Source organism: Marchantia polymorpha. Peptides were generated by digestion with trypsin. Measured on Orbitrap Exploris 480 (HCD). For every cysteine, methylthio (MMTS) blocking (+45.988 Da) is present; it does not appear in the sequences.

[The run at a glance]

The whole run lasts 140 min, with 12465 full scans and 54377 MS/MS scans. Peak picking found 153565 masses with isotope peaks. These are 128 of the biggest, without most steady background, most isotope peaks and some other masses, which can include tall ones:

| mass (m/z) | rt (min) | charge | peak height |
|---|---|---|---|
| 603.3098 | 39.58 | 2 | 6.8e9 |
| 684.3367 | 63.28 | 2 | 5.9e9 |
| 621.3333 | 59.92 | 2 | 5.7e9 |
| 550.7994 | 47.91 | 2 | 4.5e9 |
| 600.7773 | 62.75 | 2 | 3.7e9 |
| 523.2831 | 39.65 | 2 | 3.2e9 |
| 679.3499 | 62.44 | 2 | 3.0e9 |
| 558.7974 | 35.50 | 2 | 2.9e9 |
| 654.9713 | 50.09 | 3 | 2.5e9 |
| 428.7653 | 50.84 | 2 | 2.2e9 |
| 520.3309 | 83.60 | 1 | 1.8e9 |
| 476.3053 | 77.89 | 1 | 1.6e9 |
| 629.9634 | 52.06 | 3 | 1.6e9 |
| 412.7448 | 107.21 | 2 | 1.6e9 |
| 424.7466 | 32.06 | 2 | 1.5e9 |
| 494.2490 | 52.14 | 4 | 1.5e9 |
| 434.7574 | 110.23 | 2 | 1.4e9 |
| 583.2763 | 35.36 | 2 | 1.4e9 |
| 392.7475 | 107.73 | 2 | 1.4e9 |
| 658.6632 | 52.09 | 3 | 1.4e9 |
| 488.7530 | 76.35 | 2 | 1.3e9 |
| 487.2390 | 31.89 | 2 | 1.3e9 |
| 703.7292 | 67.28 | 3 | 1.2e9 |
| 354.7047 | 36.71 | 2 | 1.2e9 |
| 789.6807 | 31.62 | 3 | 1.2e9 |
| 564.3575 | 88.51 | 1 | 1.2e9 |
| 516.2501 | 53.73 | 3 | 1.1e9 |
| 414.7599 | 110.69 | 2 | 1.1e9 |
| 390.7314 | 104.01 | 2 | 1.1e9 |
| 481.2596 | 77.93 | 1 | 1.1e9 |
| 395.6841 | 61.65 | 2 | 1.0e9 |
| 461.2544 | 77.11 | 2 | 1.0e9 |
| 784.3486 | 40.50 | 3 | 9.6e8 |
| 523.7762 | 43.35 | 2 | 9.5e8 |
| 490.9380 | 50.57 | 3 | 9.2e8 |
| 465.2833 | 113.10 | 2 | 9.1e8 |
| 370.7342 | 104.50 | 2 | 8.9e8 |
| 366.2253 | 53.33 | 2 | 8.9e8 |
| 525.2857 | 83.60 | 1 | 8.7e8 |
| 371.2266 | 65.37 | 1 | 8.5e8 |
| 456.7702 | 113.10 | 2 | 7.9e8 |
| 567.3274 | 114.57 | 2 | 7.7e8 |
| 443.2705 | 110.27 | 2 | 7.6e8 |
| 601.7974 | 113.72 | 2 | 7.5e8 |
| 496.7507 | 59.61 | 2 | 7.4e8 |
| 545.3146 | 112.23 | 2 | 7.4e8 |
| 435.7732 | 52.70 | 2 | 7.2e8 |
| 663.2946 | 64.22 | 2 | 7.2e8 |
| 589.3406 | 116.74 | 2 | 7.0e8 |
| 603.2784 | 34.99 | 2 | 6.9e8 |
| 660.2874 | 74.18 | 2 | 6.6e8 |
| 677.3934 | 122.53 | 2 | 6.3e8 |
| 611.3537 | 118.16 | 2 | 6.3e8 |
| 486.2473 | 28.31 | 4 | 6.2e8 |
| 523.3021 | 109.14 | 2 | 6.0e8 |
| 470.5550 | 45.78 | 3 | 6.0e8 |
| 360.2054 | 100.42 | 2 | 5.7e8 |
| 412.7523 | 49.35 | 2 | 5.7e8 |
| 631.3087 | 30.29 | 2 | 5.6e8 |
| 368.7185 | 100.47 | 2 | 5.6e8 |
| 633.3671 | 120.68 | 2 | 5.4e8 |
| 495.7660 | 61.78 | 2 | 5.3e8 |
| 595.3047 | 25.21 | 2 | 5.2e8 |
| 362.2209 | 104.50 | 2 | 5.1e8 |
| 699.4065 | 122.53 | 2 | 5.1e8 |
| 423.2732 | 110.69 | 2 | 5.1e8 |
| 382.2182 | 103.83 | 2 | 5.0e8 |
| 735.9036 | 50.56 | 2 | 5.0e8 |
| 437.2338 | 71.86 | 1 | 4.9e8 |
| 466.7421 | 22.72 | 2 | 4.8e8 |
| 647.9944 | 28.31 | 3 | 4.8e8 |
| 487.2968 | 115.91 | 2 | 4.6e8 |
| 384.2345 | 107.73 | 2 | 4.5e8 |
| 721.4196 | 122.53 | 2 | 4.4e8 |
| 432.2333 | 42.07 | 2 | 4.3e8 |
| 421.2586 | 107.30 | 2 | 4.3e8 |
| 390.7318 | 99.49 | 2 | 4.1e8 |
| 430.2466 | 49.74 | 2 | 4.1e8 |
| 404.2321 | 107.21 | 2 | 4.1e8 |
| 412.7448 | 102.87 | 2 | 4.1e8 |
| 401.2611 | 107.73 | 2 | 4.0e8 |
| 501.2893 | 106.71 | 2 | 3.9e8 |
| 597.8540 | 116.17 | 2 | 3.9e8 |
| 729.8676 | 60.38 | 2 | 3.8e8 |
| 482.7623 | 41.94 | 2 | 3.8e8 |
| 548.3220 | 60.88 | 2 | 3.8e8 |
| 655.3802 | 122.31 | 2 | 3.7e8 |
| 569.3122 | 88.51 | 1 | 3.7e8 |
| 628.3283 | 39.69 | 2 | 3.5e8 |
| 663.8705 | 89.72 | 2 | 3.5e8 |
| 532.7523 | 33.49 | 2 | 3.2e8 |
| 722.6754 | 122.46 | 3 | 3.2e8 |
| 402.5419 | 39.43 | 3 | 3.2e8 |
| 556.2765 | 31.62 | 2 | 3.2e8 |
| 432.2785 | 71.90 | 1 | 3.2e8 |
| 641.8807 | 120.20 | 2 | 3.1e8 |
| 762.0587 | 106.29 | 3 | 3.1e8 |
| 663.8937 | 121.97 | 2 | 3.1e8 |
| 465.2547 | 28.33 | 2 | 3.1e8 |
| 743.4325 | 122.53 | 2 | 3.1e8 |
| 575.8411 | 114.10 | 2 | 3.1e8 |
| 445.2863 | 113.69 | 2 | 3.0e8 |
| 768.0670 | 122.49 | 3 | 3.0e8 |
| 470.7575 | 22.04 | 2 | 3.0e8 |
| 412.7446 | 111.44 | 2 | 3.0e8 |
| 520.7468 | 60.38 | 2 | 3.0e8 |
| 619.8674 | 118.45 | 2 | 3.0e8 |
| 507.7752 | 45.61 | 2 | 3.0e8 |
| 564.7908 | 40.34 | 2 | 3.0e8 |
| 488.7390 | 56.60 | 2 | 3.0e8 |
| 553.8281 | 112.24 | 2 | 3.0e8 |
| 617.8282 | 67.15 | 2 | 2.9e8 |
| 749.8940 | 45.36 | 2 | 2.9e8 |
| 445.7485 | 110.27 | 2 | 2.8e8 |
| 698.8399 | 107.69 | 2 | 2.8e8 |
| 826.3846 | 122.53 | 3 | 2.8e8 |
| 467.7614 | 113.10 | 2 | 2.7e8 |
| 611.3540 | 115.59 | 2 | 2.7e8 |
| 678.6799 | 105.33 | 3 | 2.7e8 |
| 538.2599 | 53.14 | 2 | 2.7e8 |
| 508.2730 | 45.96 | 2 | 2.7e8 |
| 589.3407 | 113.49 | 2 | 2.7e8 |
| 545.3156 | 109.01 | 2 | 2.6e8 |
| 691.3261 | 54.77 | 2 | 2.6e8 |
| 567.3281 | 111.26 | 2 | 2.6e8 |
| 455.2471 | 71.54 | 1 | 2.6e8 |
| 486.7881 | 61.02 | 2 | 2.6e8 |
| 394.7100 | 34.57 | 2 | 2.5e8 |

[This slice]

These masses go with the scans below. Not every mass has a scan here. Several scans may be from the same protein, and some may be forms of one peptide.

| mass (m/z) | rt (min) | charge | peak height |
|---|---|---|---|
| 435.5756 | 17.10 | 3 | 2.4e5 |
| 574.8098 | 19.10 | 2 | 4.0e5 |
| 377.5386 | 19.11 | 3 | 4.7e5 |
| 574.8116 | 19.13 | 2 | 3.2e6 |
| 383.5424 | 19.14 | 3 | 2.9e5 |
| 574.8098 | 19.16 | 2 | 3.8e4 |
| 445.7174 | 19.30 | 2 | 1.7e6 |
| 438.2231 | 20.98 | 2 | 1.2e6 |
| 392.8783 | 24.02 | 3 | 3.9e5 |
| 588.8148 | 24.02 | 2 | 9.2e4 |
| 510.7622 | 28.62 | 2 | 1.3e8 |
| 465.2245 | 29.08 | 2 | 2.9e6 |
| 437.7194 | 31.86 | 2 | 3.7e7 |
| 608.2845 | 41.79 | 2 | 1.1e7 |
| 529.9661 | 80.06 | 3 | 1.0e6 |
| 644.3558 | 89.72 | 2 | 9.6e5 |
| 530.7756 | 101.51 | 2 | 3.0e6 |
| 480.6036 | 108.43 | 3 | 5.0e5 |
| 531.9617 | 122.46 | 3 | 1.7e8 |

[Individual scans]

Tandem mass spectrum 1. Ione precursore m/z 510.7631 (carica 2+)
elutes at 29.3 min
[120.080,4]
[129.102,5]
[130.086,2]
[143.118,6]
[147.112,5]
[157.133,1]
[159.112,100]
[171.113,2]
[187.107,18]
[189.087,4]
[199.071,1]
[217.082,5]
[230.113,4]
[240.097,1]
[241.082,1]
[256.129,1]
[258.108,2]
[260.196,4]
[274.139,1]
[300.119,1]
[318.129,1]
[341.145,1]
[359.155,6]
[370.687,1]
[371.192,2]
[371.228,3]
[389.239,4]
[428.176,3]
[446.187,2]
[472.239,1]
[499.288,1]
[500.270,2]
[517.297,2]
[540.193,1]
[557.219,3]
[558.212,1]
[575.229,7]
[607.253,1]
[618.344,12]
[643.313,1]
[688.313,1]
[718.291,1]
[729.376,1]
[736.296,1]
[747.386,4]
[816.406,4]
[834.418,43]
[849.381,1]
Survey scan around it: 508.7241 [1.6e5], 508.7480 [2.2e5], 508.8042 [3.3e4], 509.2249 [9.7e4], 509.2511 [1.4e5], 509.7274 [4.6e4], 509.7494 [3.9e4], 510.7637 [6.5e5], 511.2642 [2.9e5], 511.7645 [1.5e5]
Best hit: SVSETQELK (firm)
Annotation:
mz,ion
129.102,y1-H2O
130.086,y1-NH3
147.112,y1
159.112,a2
187.107,b2
189.087,int SE-CO
199.071,int SE-H2O
217.082,int SE
230.113,int TQ
240.097,int QE-H2O
256.129,b3-H2O
258.108,int QE
260.196,y2
274.139,b3
300.119,int SET-H2O
318.129,int SET
341.145,int ETQ-H2O
359.155,int ETQ
371.192,int QEL
371.228,y3-H2O
389.239,y3
446.187,int SETQ
472.239,int TQEL
499.288,y4-H2O
500.270,y4-NH3
517.297,y4
618.344,y5
729.376,y6-H2O
747.386,y6
816.406,y7-H2O
834.418,y7

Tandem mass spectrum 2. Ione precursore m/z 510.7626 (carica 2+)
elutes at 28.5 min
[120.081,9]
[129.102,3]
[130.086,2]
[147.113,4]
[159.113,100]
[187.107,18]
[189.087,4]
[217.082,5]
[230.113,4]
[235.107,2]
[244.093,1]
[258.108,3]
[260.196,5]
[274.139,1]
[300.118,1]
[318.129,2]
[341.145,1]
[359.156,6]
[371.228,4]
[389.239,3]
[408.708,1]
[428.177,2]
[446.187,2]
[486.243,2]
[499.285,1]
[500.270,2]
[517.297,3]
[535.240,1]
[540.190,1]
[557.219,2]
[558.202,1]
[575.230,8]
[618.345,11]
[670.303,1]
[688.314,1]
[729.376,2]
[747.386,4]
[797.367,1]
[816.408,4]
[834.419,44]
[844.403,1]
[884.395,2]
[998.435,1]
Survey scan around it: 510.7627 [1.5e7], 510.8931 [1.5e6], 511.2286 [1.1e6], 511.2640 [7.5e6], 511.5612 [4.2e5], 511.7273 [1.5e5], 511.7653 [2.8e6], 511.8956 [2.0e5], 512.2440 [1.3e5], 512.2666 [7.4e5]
The same precursor as scan 1. Recurring here: scan 1's b3, y1, y2, y3, y4, y5, y6 and y7.
Best hit: SVSETQELK (firm)
Annotation:
mz,ion
129.102,y1-H2O
130.086,y1-NH3
147.113,y1
159.113,a2
187.107,b2
189.087,int SE-CO
217.082,int SE
230.113,int TQ
258.108,int QE
260.196,y2
274.139,b3
300.118,int SET-H2O
318.129,int SET
341.145,int ETQ-H2O
359.156,int ETQ
371.228,y3-H2O
389.239,y3
408.708,y7-H2O^2+
446.187,int SETQ
499.285,y4-H2O
500.270,y4-NH3
517.297,y4
618.345,y5
729.376,y6-H2O
747.386,y6
816.408,y7-H2O
834.419,y7

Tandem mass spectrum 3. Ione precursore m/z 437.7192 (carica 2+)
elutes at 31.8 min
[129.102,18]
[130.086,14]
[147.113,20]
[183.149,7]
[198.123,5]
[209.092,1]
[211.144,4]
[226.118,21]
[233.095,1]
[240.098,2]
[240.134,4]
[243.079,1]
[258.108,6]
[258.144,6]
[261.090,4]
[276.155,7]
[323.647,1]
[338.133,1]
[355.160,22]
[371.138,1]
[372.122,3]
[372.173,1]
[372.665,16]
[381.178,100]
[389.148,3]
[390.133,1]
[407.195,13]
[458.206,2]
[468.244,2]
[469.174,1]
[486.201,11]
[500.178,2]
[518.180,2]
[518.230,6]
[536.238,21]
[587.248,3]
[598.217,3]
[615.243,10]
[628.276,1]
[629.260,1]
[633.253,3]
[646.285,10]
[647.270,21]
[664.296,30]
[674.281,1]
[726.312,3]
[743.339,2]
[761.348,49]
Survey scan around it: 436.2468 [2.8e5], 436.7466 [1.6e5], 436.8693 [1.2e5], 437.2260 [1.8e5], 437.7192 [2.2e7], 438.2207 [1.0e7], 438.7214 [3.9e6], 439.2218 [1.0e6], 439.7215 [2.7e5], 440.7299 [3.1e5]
Best hit: LPQEMEK (firm)
Annotation:
mz,ion
129.102,y1-H2O
130.086,y1-NH3
147.113,y1
183.149,a2
198.123,int PQ-CO
211.144,b2
226.118,int PQ
233.095,int EM-CO
240.098,int QE-H2O
243.079,int EM-H2O
258.108,int QE
258.144,y2-H2O
261.090,int EM
276.155,y2
323.647,y5-H2O^2+
355.160,int PQE
371.138,int QEM-H2O
372.122,int EME-H2O
372.173,y6-H2O^2+
372.665,y6-NH3^2+
381.178,y6^2+
389.148,int QEM
390.133,int EME
407.195,y3
468.244,b4
486.201,int PQEM
518.230,y4-H2O
536.238,y4
615.243,int PQEME
646.285,y5-H2O
647.270,y5-NH3
664.296,y5
743.339,y6-H2O
761.348,y6

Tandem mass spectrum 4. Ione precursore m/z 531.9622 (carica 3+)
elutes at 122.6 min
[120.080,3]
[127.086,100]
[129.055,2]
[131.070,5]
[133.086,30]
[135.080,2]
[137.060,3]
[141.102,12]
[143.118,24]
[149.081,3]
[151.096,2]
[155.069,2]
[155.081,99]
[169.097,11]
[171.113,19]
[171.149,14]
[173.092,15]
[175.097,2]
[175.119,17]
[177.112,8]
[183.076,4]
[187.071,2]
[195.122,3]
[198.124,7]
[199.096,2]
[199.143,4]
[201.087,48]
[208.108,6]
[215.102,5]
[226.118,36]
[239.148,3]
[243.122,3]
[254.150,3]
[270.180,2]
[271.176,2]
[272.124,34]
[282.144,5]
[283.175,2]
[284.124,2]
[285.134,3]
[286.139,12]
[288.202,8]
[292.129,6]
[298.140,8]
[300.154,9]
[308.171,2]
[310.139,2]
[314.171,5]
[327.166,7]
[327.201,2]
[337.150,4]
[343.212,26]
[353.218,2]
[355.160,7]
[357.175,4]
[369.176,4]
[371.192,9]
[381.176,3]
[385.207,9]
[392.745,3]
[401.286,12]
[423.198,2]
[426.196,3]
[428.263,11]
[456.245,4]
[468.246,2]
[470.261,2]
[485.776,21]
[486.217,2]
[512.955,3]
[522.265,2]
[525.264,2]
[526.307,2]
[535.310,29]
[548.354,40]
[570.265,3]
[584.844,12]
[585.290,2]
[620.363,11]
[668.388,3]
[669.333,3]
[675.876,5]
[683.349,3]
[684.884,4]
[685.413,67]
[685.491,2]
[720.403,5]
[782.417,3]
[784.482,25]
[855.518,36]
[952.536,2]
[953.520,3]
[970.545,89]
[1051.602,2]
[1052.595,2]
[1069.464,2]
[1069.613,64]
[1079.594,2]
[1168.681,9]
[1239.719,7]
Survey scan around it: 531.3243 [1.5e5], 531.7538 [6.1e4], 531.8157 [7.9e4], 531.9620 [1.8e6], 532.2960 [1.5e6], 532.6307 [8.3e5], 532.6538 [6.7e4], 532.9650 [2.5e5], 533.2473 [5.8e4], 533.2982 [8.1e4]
Best hit: GPAEAVVDAVHFILR (firm)
Annotation:
mz,ion
120.080,immonium F
127.086,a2
141.102,int PA-CO
143.118,int AV-CO
155.081,b2
169.097,int PA
171.113,int AV
171.149,int VV-CO
173.092,int AE-CO
175.119,y1
183.076,int AE-H2O
187.071,int DA
198.124,a3
199.143,int VV
201.087,int AE
208.108,b3-H2O
215.102,int VD
226.118,b3
270.180,int AVV
271.176,y2-NH3
272.124,int AEA
282.144,int EAV-H2O
285.134,int HF
286.139,int VDA
288.202,y2
298.140,int PAE
300.154,int EAV
308.171,int AVH
314.171,int VVD
327.166,a4
337.150,b4-H2O
343.212,y5^2+
355.160,b4
369.176,int PAEA
371.192,int AEAV
385.207,int AVVD
392.745,y6^2+
401.286,y3
423.198,int DAVH
426.196,b5
428.263,y7^2+
468.246,int PAEAV
485.776,y8^2+
512.955,y14^3+
525.264,b6
526.307,y9-H2O^2+
535.310,y9^2+
548.354,y4
584.844,y10^2+
620.363,y11^2+
668.388,y5-NH3
675.876,y12-H2O^2+
684.884,y12^2+
685.413,y5
720.403,y13^2+
784.482,y6
855.518,y7
952.536,y8-H2O
953.520,y8-NH3
970.545,y8
1051.602,y9-H2O
1052.595,y9-NH3
1069.613,y9
1168.681,y10
1239.719,y11

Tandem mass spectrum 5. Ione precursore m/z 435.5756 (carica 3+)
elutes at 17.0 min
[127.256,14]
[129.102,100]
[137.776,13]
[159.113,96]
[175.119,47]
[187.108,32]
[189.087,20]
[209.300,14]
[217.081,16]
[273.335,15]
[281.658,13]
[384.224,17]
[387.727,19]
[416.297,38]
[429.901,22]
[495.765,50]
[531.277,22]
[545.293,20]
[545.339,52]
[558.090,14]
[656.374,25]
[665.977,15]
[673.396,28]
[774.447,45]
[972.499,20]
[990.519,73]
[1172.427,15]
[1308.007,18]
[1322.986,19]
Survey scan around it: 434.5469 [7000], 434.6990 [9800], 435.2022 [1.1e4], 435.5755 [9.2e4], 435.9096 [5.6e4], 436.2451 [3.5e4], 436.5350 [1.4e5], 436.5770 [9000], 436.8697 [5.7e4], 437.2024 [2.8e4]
Best hit: KSVSETQELKR (firm)
Annotation:
mz,ion
159.113,int SV-CO
175.119,y1
187.108,int SV
189.087,int SE-CO
217.081,int SE
384.224,b4-H2O
387.727,y6^2+
416.297,y3
429.901,precursor-NH3^3+
495.765,y8^2+
531.277,b5
545.293,y9^2+
545.339,y4
656.374,y5-NH3
673.396,y5
774.447,y6
990.519,y8

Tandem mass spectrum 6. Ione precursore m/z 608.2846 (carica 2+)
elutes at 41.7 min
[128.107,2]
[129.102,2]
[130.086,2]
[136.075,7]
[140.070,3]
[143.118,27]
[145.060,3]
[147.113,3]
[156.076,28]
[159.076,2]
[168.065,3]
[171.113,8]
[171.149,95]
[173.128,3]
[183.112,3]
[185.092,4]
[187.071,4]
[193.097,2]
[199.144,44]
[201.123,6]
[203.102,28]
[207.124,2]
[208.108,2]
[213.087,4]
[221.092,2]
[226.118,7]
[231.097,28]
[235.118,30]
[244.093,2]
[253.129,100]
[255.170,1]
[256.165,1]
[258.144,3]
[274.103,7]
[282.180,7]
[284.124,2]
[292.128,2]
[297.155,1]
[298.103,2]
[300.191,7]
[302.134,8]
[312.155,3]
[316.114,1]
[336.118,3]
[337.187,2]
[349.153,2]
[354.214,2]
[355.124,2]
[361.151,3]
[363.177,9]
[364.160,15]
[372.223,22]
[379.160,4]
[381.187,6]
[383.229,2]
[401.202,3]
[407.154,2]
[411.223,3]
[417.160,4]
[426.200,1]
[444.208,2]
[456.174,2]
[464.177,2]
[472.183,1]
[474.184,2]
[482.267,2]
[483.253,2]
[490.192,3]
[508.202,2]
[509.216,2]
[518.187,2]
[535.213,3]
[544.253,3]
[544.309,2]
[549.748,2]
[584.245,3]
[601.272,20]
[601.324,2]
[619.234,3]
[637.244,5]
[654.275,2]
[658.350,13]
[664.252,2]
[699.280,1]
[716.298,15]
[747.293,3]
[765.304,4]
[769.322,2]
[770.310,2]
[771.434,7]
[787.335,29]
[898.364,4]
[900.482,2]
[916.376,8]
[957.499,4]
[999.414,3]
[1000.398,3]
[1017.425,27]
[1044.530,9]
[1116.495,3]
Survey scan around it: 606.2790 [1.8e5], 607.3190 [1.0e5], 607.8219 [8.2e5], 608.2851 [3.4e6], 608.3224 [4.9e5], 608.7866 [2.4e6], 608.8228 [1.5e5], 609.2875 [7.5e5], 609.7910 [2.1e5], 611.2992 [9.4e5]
Best hit: VVTEADGYQPH (firm)
Annotation:
mz,ion
136.075,immonium Y
156.076,y1
159.076,int AD-CO
171.149,a2
173.128,int VT-CO
183.112,int VT-H2O
187.071,int AD
193.097,int GY-CO
199.144,b2
201.123,int VT
203.102,int TE-CO
213.087,int TE-H2O
221.092,int GY
226.118,int QP
231.097,int TE
235.118,y2-H2O
244.093,int ADG
253.129,y2
282.180,b3-H2O
284.124,int TEA-H2O
292.128,int YQ
298.103,int EAD-H2O
300.191,b3
302.134,int TEA
316.114,int EAD
336.118,int DGY
349.153,int GYQ
363.177,y3-H2O
364.160,y3-NH3
381.187,y3
401.202,int VTEA
407.154,int ADGY
411.223,b4-H2O
417.160,int TEAD
464.177,int DGYQ
509.216,y9^2+
544.253,y4
549.748,y10-H2O^2+
584.245,y5-NH3
601.272,y5
716.298,y6
769.322,y7-H2O
770.310,y7-NH3
787.335,y7
898.364,y8-H2O
916.376,y8
999.414,y9-H2O
1000.398,y9-NH3
1017.425,y9
1116.495,y10

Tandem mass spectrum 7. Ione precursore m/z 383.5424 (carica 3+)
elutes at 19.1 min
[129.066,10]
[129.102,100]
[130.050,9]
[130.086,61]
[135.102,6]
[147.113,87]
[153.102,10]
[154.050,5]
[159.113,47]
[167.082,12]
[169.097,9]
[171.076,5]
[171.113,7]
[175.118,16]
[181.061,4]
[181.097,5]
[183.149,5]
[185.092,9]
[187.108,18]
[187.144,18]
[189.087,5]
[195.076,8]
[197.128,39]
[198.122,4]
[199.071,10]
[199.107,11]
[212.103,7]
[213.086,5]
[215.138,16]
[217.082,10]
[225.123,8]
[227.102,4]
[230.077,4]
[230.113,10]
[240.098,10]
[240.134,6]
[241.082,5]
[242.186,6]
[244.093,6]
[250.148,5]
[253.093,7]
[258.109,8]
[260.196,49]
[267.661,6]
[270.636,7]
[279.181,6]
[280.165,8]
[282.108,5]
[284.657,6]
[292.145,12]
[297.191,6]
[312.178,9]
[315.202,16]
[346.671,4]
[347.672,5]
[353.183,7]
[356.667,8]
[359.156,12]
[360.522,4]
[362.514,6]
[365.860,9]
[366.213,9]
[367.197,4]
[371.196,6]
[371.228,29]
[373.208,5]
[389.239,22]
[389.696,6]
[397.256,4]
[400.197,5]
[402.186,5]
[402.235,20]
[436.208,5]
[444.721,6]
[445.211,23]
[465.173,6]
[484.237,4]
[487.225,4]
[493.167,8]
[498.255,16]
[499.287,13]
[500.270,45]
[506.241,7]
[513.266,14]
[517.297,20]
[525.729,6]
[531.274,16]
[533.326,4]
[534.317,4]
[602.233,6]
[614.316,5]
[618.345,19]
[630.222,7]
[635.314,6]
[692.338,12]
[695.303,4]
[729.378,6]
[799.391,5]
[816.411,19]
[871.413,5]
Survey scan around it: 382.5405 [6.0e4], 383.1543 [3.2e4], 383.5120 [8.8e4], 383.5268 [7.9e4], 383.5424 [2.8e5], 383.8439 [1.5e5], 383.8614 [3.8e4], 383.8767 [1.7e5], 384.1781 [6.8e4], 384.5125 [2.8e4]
Compared with scan 1, this peptide measures about 128.09 Da heavier. Shared peaks include scan 1's y1, y2, y3, y4 and y5. Shifted by that mass: scan 1's b2 to 315.202 (b3 here), b3 to 402.235 (b4 here).
Best hit: KSVSETQELK (firm)
Annotation:
mz,ion
129.102,y1-H2O
130.086,y1-NH3
147.113,y1
159.113,int SV-CO
169.097,int SV-H2O
187.108,int SV
189.087,int SE-CO
198.122,b2-H2O
199.071,int SE-H2O
199.107,b2-NH3
212.103,int TQ-H2O
217.082,int SE
230.113,int TQ
240.098,int QE-H2O
242.186,y2-H2O
250.148,y4-H2O^2+
258.109,int QE
260.196,y2
297.191,b3-H2O
315.202,b3
359.156,int ETQ
371.228,y3-H2O
389.239,y3
402.235,b4
436.208,b8-H2O^2+
445.211,b8^2+
499.287,y4-H2O
500.270,y4-NH3
513.266,b5-H2O
517.297,y4
531.274,b5
614.316,b6-H2O
618.345,y5
729.378,y6-H2O
816.411,y7-H2O
871.413,b8-H2O

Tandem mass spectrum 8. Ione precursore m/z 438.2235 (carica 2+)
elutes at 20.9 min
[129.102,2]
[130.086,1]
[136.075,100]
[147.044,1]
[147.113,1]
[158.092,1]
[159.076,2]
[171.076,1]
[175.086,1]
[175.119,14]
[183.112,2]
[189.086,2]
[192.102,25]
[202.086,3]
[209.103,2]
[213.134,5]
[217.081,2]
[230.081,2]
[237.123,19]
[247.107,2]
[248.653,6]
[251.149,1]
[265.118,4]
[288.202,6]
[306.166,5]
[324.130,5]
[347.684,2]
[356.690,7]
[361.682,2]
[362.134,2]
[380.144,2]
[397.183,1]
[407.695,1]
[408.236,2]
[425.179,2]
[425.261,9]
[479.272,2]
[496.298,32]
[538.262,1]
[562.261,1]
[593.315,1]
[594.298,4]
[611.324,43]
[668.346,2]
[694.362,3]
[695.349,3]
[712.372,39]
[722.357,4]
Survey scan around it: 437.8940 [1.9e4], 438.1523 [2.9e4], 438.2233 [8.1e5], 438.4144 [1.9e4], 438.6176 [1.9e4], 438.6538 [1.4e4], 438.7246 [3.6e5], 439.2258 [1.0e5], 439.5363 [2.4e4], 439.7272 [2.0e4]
Best hit: YTDAHLR (good)
Annotation:
mz,ion
136.075,immonium Y
158.092,y1-NH3
175.119,y1
189.086,int TD-CO
209.103,int AH
217.081,int TD
237.123,a2
247.107,b2-H2O
248.653,y4^2+
251.149,int HL
265.118,b2
288.202,y2
306.166,y5^2+
324.130,int DAH
347.684,y6-H2O^2+
356.690,y6^2+
362.134,b3-H2O
380.144,b3
408.236,y3-NH3
425.179,int TDAH
425.261,y3
479.272,y4-NH3
496.298,y4
593.315,y5-H2O
594.298,y5-NH3
611.324,y5
694.362,y6-H2O
695.349,y6-NH3
712.372,y6

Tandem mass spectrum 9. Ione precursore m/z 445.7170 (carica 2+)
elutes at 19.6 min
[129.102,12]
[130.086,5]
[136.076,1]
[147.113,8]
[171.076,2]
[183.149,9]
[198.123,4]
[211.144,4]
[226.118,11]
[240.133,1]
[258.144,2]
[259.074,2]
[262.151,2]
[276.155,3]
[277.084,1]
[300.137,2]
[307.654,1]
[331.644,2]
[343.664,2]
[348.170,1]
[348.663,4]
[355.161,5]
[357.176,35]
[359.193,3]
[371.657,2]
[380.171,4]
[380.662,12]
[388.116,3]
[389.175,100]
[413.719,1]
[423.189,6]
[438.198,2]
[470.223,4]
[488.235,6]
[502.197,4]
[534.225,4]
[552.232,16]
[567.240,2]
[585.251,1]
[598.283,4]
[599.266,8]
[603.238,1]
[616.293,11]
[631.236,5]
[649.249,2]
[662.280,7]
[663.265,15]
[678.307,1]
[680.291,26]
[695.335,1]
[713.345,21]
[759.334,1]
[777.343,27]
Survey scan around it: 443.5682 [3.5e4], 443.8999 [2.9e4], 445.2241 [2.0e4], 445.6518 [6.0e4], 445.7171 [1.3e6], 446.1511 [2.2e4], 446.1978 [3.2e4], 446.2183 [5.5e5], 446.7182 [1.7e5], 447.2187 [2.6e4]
Compared with scan 3, this peptide measures about 16.00 Da heavier. The peaks in common include that scan's b2, y1 and y2. Shifted by that mass, divided by the ion's charge: scan 3's y3 to 423.189, y4 to 552.232, y5 to 680.291, y6 to 777.343, y6^2+ to 389.175.
Best hit: LPQEM[Oxidation]EK (firm)
Annotation:
mz,ion
129.102,y1-H2O
130.086,y1-NH3
147.113,y1
183.149,a2
198.123,int PQ-CO
211.144,b2
226.118,int PQ
258.144,y2-H2O
259.074,int EM[Oxidation]-H2O
276.155,y2
277.084,int EM[Oxidation]
331.644,y5-H2O^2+
355.161,int PQE
357.176,y6-CH4SO^2+
359.193,y3-CH4SO
380.171,y6-H2O^2+
380.662,y6-NH3^2+
389.175,y6^2+
413.719,precursor-CH4SO^2+
423.189,y3
488.235,y4-CH4SO
502.197,int PQEM[Oxidation]
534.225,y4-H2O
552.232,y4
616.293,y5-CH4SO
631.236,int PQEM[Oxidation]E
662.280,y5-H2O
663.265,y5-NH3
680.291,y5
713.345,y6-CH4SO
759.334,y6-H2O
777.343,y6

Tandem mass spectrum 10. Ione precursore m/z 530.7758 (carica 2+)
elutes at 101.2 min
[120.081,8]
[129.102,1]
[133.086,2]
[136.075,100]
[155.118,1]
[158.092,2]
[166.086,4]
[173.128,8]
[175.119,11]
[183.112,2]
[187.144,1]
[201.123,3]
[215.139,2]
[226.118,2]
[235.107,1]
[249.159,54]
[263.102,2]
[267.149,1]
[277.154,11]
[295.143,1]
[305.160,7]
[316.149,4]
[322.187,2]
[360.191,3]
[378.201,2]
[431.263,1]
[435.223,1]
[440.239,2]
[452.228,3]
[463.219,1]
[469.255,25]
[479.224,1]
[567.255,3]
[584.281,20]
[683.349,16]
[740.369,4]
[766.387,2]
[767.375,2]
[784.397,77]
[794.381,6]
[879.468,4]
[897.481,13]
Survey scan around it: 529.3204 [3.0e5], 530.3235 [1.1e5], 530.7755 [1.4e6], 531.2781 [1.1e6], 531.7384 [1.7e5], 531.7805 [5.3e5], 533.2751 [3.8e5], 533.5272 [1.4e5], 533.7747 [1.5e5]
Best hit: YLTVDFFR (firm)
Annotation:
mz,ion
120.081,immonium F
136.075,immonium Y
158.092,y1-NH3
173.128,int TV-CO
175.119,y1
183.112,int TV-H2O
187.144,int LT-CO
201.123,int TV
215.139,int LT
235.107,int DF-CO
249.159,a2
263.102,int DF
267.149,int FF-CO
277.154,b2
295.143,int FF
305.160,y2-NH3
316.149,int TVD
322.187,y2
360.191,b3-H2O
378.201,b3
440.239,y7-H2O^2+
452.228,y3-NH3
463.219,int TVDF
469.255,y3
567.255,y4-NH3
584.281,y4
683.349,y5
766.387,y6-H2O
767.375,y6-NH3
784.397,y6
879.468,y7-H2O
897.481,y7

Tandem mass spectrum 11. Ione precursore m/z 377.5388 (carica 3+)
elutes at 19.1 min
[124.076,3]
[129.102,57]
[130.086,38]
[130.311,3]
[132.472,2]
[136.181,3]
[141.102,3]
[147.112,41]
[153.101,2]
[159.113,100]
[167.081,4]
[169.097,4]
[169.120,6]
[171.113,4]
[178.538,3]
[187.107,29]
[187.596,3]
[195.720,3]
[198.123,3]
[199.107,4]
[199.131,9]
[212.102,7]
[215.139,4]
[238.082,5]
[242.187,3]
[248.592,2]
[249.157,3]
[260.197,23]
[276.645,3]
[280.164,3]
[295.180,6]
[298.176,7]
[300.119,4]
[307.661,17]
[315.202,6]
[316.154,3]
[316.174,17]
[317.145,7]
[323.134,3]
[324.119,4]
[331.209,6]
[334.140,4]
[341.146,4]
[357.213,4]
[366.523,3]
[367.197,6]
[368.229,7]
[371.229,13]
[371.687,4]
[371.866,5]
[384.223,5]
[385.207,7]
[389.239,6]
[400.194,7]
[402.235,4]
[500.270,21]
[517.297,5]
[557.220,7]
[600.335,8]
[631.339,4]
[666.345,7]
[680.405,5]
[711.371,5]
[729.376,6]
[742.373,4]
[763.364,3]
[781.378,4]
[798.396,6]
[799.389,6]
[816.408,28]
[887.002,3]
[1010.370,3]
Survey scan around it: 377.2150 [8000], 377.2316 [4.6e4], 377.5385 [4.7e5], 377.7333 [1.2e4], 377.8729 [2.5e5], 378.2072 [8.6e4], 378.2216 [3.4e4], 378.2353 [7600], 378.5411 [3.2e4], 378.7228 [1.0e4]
Compared with scan 7, this peptide measures about 18.01 Da lighter. Shared peaks include scan 7's b3, b4, y1, y2, y3 and y4. Moved by the same mass: that scan's y5 to 600.335.
Best hit: KSVSET[Dehydrated]QELK (fair); alternatively KSVSE[Dehydrated]TQELK (speculative)
Annotation under the best match:
mz,ion
129.102,y1-H2O
130.086,y1-NH3
147.112,y1
159.113,int SV-CO
169.097,int SV-H2O
187.107,int SV
198.123,b2-H2O
199.107,b2-NH3
212.102,int T[Dehydrated]Q
242.187,y2-H2O
260.197,y2
298.176,b3-NH3
300.119,int SET[Dehydrated]
307.661,b6^2+
315.202,b3
323.134,int ET[Dehydrated]Q-H2O
341.146,int ET[Dehydrated]Q
371.229,y3-H2O
371.687,b7^2+
371.866,precursor-NH3^3+
384.223,b4-H2O
385.207,b4-NH3
389.239,y3
400.194,y7-NH3^2+
402.235,b4
500.270,y4-NH3
517.297,y4
600.335,y5
711.371,y6-H2O
729.376,y6
742.373,b7
798.396,y7-H2O
799.389,y7-NH3
816.408,y7

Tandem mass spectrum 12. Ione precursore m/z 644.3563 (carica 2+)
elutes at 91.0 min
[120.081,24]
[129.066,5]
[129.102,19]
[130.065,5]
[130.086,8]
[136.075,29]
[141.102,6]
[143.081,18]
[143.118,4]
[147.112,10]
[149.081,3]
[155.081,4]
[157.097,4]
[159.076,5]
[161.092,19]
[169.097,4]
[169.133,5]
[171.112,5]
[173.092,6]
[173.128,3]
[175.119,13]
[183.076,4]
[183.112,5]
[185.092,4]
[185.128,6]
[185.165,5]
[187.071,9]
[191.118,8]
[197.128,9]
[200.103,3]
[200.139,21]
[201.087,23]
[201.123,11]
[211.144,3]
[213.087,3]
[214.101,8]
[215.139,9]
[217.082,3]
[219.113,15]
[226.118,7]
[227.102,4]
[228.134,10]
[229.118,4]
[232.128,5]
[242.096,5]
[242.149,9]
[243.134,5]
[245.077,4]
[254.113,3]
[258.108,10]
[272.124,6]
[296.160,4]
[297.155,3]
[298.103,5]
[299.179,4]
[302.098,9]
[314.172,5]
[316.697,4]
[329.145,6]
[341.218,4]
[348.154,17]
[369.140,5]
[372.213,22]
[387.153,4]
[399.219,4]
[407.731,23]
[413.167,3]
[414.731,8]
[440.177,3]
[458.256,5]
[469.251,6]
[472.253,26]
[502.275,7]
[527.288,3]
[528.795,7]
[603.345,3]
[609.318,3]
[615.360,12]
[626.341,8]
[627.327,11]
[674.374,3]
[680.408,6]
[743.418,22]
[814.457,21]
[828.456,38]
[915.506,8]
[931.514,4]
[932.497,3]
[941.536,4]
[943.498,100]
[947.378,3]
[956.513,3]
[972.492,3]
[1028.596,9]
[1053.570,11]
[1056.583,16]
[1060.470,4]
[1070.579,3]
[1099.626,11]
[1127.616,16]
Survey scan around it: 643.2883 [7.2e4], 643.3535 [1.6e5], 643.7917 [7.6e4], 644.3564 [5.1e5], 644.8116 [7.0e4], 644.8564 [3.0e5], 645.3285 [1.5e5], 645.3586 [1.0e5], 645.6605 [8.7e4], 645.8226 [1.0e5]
Best hit: RFPTLQAELAAA (firm)
Annotation:
mz,ion
120.081,immonium F
143.081,y2-H2O
161.092,y2
232.128,y3
296.160,int AEL-H2O
314.172,int AEL
329.145,int QAE
372.213,b6^2+
399.219,b7-NH3^2+
407.731,b7^2+
472.253,b8^2+
502.275,b4
528.795,b9^2+
615.360,b5
743.418,b6
814.457,b7
915.506,a8
943.498,b8
1056.583,b9
1099.626,a10
1127.616,b10

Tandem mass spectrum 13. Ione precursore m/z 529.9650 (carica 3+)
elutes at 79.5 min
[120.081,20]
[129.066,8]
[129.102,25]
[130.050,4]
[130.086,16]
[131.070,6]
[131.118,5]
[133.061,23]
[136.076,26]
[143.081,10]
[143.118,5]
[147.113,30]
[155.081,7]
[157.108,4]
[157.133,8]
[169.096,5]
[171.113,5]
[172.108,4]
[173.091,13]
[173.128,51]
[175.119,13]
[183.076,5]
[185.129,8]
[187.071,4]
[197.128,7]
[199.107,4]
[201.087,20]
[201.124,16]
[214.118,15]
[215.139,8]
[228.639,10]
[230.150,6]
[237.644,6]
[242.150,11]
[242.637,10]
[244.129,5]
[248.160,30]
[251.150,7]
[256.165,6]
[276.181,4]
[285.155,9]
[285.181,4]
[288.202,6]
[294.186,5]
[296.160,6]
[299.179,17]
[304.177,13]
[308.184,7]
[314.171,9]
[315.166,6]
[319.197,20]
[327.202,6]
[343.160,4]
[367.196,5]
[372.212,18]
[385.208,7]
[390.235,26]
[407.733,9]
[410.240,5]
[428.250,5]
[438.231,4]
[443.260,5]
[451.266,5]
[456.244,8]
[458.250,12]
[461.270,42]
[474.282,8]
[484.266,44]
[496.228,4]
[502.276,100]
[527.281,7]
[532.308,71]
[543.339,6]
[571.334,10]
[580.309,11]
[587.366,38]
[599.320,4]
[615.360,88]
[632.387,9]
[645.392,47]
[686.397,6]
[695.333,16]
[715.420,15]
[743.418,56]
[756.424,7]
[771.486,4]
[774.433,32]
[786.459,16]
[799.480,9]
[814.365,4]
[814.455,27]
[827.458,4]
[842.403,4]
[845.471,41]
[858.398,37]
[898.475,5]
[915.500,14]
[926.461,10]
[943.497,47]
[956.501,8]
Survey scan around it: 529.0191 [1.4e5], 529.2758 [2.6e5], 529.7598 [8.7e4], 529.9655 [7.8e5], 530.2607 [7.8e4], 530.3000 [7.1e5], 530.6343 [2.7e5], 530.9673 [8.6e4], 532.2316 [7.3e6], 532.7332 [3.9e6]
Against scan 12, this peptide measures about 300.18 Da heavier. The peaks in common include that scan's b4, b5, b6, b6^2+, b7, b7^2+ and b8. Shifted by that mass: scan 12's y2 to 461.270 (y5 here), y3 to 532.308 (y6 here).
Best hit: RFPTLQAELAAAATK (firm)
Annotation:
mz,ion
120.081,immonium F
129.102,y1-H2O
130.086,y1-NH3
143.081,int AA
147.113,y1
155.081,int AT-H2O
157.133,int LA-CO
171.113,int PT-CO
173.091,int AT
183.076,int AE-H2O
185.129,int LA
197.128,int TL-H2O
199.107,int PT
201.087,int AE
214.118,int AAA
215.139,int TL
230.150,y2-H2O
242.150,int LQ
242.637,b4-H2O^2+
244.129,int AAT
248.160,y2
256.165,int LAA
276.181,a2
285.155,int AAAA
296.160,int AEL-H2O
299.179,b5-H2O^2+
304.177,b2
308.184,b5^2+
314.171,int AEL
315.166,int AAAT
319.197,y3
327.202,int LAAA
372.212,b6^2+
385.208,int AELA
390.235,y4
407.733,b7^2+
443.260,y5-H2O
461.270,y5
474.282,a4
484.266,b4-H2O
502.276,b4
532.308,y6
587.366,a5
615.360,b5
645.392,y7
715.420,a6
743.418,b6
756.424,y8-H2O
774.433,y8
786.459,a7
814.455,b7
827.458,y9-H2O
845.471,y9
915.500,a8
943.497,b8
956.501,y10-NH3

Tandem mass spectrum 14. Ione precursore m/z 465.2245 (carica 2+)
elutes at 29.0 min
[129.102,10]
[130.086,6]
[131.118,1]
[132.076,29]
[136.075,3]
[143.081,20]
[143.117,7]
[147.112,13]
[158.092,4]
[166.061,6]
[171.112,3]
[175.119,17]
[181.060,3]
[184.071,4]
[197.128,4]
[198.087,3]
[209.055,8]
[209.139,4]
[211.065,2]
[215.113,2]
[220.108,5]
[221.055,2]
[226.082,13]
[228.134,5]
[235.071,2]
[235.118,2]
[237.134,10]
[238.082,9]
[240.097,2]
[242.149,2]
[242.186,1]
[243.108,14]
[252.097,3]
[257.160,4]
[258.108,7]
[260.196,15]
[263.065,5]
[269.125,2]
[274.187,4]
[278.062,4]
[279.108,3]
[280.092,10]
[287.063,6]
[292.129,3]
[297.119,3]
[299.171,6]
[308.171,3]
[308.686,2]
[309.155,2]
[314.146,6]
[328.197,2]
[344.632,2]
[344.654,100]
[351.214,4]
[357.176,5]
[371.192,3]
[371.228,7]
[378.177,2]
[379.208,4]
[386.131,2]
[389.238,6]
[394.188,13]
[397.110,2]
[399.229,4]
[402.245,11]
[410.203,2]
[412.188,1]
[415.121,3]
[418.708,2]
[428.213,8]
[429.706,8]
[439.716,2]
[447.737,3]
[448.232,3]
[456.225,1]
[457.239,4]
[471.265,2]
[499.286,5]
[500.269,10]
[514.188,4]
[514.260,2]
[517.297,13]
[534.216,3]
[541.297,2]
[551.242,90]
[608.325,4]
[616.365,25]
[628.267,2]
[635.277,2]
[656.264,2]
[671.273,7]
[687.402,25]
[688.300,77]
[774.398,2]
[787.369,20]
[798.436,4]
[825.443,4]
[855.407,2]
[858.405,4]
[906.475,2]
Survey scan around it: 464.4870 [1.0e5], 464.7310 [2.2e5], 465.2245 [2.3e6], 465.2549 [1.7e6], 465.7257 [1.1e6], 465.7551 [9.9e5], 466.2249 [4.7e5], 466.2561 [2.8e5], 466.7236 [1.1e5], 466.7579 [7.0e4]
Best hit: AAVHCQVR (firm)
Annotation:
mz,ion
143.081,b2
143.117,int AV-CO
158.092,y1-NH3
171.112,int AV
175.119,y1
209.139,int VH-CO
228.134,int QV
237.134,int VH
242.149,b3
257.160,y2-NH3
274.187,y2
278.062,int CQ
287.063,int HC
308.171,int AVH
344.654,y5^2+
351.214,a4
379.208,b4
386.131,int VHC
394.188,y6^2+
402.245,y3
415.121,int HCQ
429.706,y7^2+
514.188,int VHCQ
534.216,y4-NH3
551.242,y4
628.267,a6
656.264,b6
671.273,y5-NH3
688.300,y5
787.369,y6
858.405,y7
Probably co-isolated: NQAVQELK, 2+, precursor 465.26. Ions: y1 147.112, b2 243.108, y2 260.196, b3 314.146, y3 389.238, y4 517.297, y5 616.365, y6 687.402

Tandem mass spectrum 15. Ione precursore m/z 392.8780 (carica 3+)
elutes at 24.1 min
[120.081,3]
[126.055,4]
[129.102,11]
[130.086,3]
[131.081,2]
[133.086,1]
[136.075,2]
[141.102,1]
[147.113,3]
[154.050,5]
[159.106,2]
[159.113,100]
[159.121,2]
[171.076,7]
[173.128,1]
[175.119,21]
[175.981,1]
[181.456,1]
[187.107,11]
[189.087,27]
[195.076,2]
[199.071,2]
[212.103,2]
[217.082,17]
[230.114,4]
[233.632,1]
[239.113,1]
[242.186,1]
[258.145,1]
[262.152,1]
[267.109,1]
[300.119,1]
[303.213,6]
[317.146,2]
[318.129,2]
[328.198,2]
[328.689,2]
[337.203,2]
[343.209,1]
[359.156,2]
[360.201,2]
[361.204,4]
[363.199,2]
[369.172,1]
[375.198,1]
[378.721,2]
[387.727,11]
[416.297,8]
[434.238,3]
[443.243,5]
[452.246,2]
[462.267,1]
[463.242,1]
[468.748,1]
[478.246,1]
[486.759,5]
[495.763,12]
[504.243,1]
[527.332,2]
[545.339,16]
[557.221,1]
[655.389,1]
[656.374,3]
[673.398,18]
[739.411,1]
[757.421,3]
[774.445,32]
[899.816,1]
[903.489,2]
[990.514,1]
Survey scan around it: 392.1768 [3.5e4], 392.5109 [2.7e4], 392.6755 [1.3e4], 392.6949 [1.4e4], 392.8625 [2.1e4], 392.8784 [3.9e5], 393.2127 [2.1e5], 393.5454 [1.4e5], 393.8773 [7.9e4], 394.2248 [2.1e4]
Relative to scan 5, this peptide measures about 128.09 Da lighter. Recurring here: scan 5's y1, y3, y4, y5, y6, y6^2+, y8 and y8^2+.
Best hit: SVSETQELKR (firm)
Annotation:
mz,ion
159.113,a2
175.119,y1
187.107,b2
189.087,int SE-CO
199.071,int SE-H2O
212.103,int TQ-H2O
217.082,int SE
230.114,int TQ
242.186,int LK
300.119,int SET-H2O
303.213,y2
318.129,int SET
328.198,y5-H2O^2+
328.689,y5-NH3^2+
337.203,y5^2+
359.156,int ETQ
378.721,y6-H2O^2+
387.727,y6^2+
416.297,y3
443.243,y7-H2O^2+
452.246,y7^2+
486.759,y8-H2O^2+
495.763,y8^2+
527.332,y4-H2O
545.339,y4
655.389,y5-H2O
656.374,y5-NH3
673.398,y5
757.421,y6-NH3
774.445,y6
903.489,y7
990.514,y8

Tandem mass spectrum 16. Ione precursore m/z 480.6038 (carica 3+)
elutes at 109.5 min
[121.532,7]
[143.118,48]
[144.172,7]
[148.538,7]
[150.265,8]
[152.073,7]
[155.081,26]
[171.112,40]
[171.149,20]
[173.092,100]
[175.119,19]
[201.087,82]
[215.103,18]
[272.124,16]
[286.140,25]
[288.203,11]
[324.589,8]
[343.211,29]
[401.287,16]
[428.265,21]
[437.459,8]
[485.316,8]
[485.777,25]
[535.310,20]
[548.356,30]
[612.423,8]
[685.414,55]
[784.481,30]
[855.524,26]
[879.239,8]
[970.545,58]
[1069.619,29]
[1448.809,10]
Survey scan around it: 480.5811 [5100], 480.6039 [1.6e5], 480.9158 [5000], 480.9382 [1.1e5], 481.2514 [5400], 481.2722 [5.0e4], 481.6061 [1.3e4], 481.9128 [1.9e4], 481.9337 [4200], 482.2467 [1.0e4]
Against scan 4, this peptide measures about 154.08 Da lighter. Shared peaks include that scan's y5^2+, y6, y7, y7^2+, y8, y8^2+, y9 and y9^2+. Shifted by that mass: that scan's b4 to 201.087 (b2 here), b5 to 272.124 (b3 here).
Best hit: AEAVVDAVHFILR (firm)
Annotation:
mz,ion
143.118,int AV-CO
171.112,int AV
173.092,a2
175.119,y1
201.087,b2
215.103,int VD
272.124,b3
286.140,int VDA
288.203,y2
343.211,y5^2+
401.287,y3
428.265,y7^2+
485.777,y8^2+
535.310,y9^2+
548.356,y4
685.414,y5
784.481,y6
855.524,y7
970.545,y8
1069.619,y9

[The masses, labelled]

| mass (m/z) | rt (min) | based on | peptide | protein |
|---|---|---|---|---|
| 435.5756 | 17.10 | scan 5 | KSVSETQELKR | Uncharacterized protein (A0AAF6ANV0) |
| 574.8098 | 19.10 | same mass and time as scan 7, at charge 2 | KSVSETQELK | Uncharacterized protein (A0AAF6ANV0) |
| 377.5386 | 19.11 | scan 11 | KSVSET[Dehydrated]QELK (site uncertain) | Uncharacterized protein (A0AAF6ANV0) |
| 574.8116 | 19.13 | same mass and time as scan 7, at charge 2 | KSVSETQELK | Uncharacterized protein (A0AAF6ANV0) |
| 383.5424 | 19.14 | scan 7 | KSVSETQELK | Uncharacterized protein (A0AAF6ANV0) |
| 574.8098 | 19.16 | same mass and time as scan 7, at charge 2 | KSVSETQELK | Uncharacterized protein (A0AAF6ANV0) |
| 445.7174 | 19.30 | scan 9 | LPQEM[Oxidation]EK | Uncharacterized protein (A0AAF6ANV0) |
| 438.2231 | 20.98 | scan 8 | YTDAHLR | Uncharacterized protein (A0AAF6ANV0) |
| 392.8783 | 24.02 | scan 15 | SVSETQELKR | Uncharacterized protein (A0AAF6ANV0) |
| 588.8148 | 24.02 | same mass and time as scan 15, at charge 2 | SVSETQELKR | Uncharacterized protein (A0AAF6ANV0) |
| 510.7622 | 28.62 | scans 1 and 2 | SVSETQELK | Uncharacterized protein (A0AAF6ANV0) |
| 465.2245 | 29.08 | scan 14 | AAVHCQVR | Uncharacterized protein (A0AAF6ANV0) |
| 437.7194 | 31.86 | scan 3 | LPQEMEK | Uncharacterized protein (A0AAF6ANV0) |
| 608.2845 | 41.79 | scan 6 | VVTEADGYQPH | Uncharacterized protein (A0AAF6ANV0) |
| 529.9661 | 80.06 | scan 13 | RFPTLQAELAAAATK | Uncharacterized protein (A0AAF6ANV0) |
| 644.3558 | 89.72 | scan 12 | RFPTLQAELAAA | Uncharacterized protein (A0AAF6ANV0) |
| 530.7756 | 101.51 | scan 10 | YLTVDFFR | Uncharacterized protein (A0AAF6ANV0) |
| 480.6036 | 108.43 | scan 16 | AEAVVDAVHFILR | Uncharacterized protein (A0AAF6ANV0) |
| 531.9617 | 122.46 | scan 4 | GPAEAVVDAVHFILR | Uncharacterized protein (A0AAF6ANV0) |

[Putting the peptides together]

- Scans 1, 2, 3, 4, 5, 6, 7, 8, 9, 10, 11, 12, 13, 14, 15 and 16: 13 peptides of Uncharacterized protein (Mp_1g11000, A0AAF6ANV0). These scans cover residues 388-398, 419-433, 438-462, 485-492, 494-500, 512-518 and 542-549 of its 711 residues.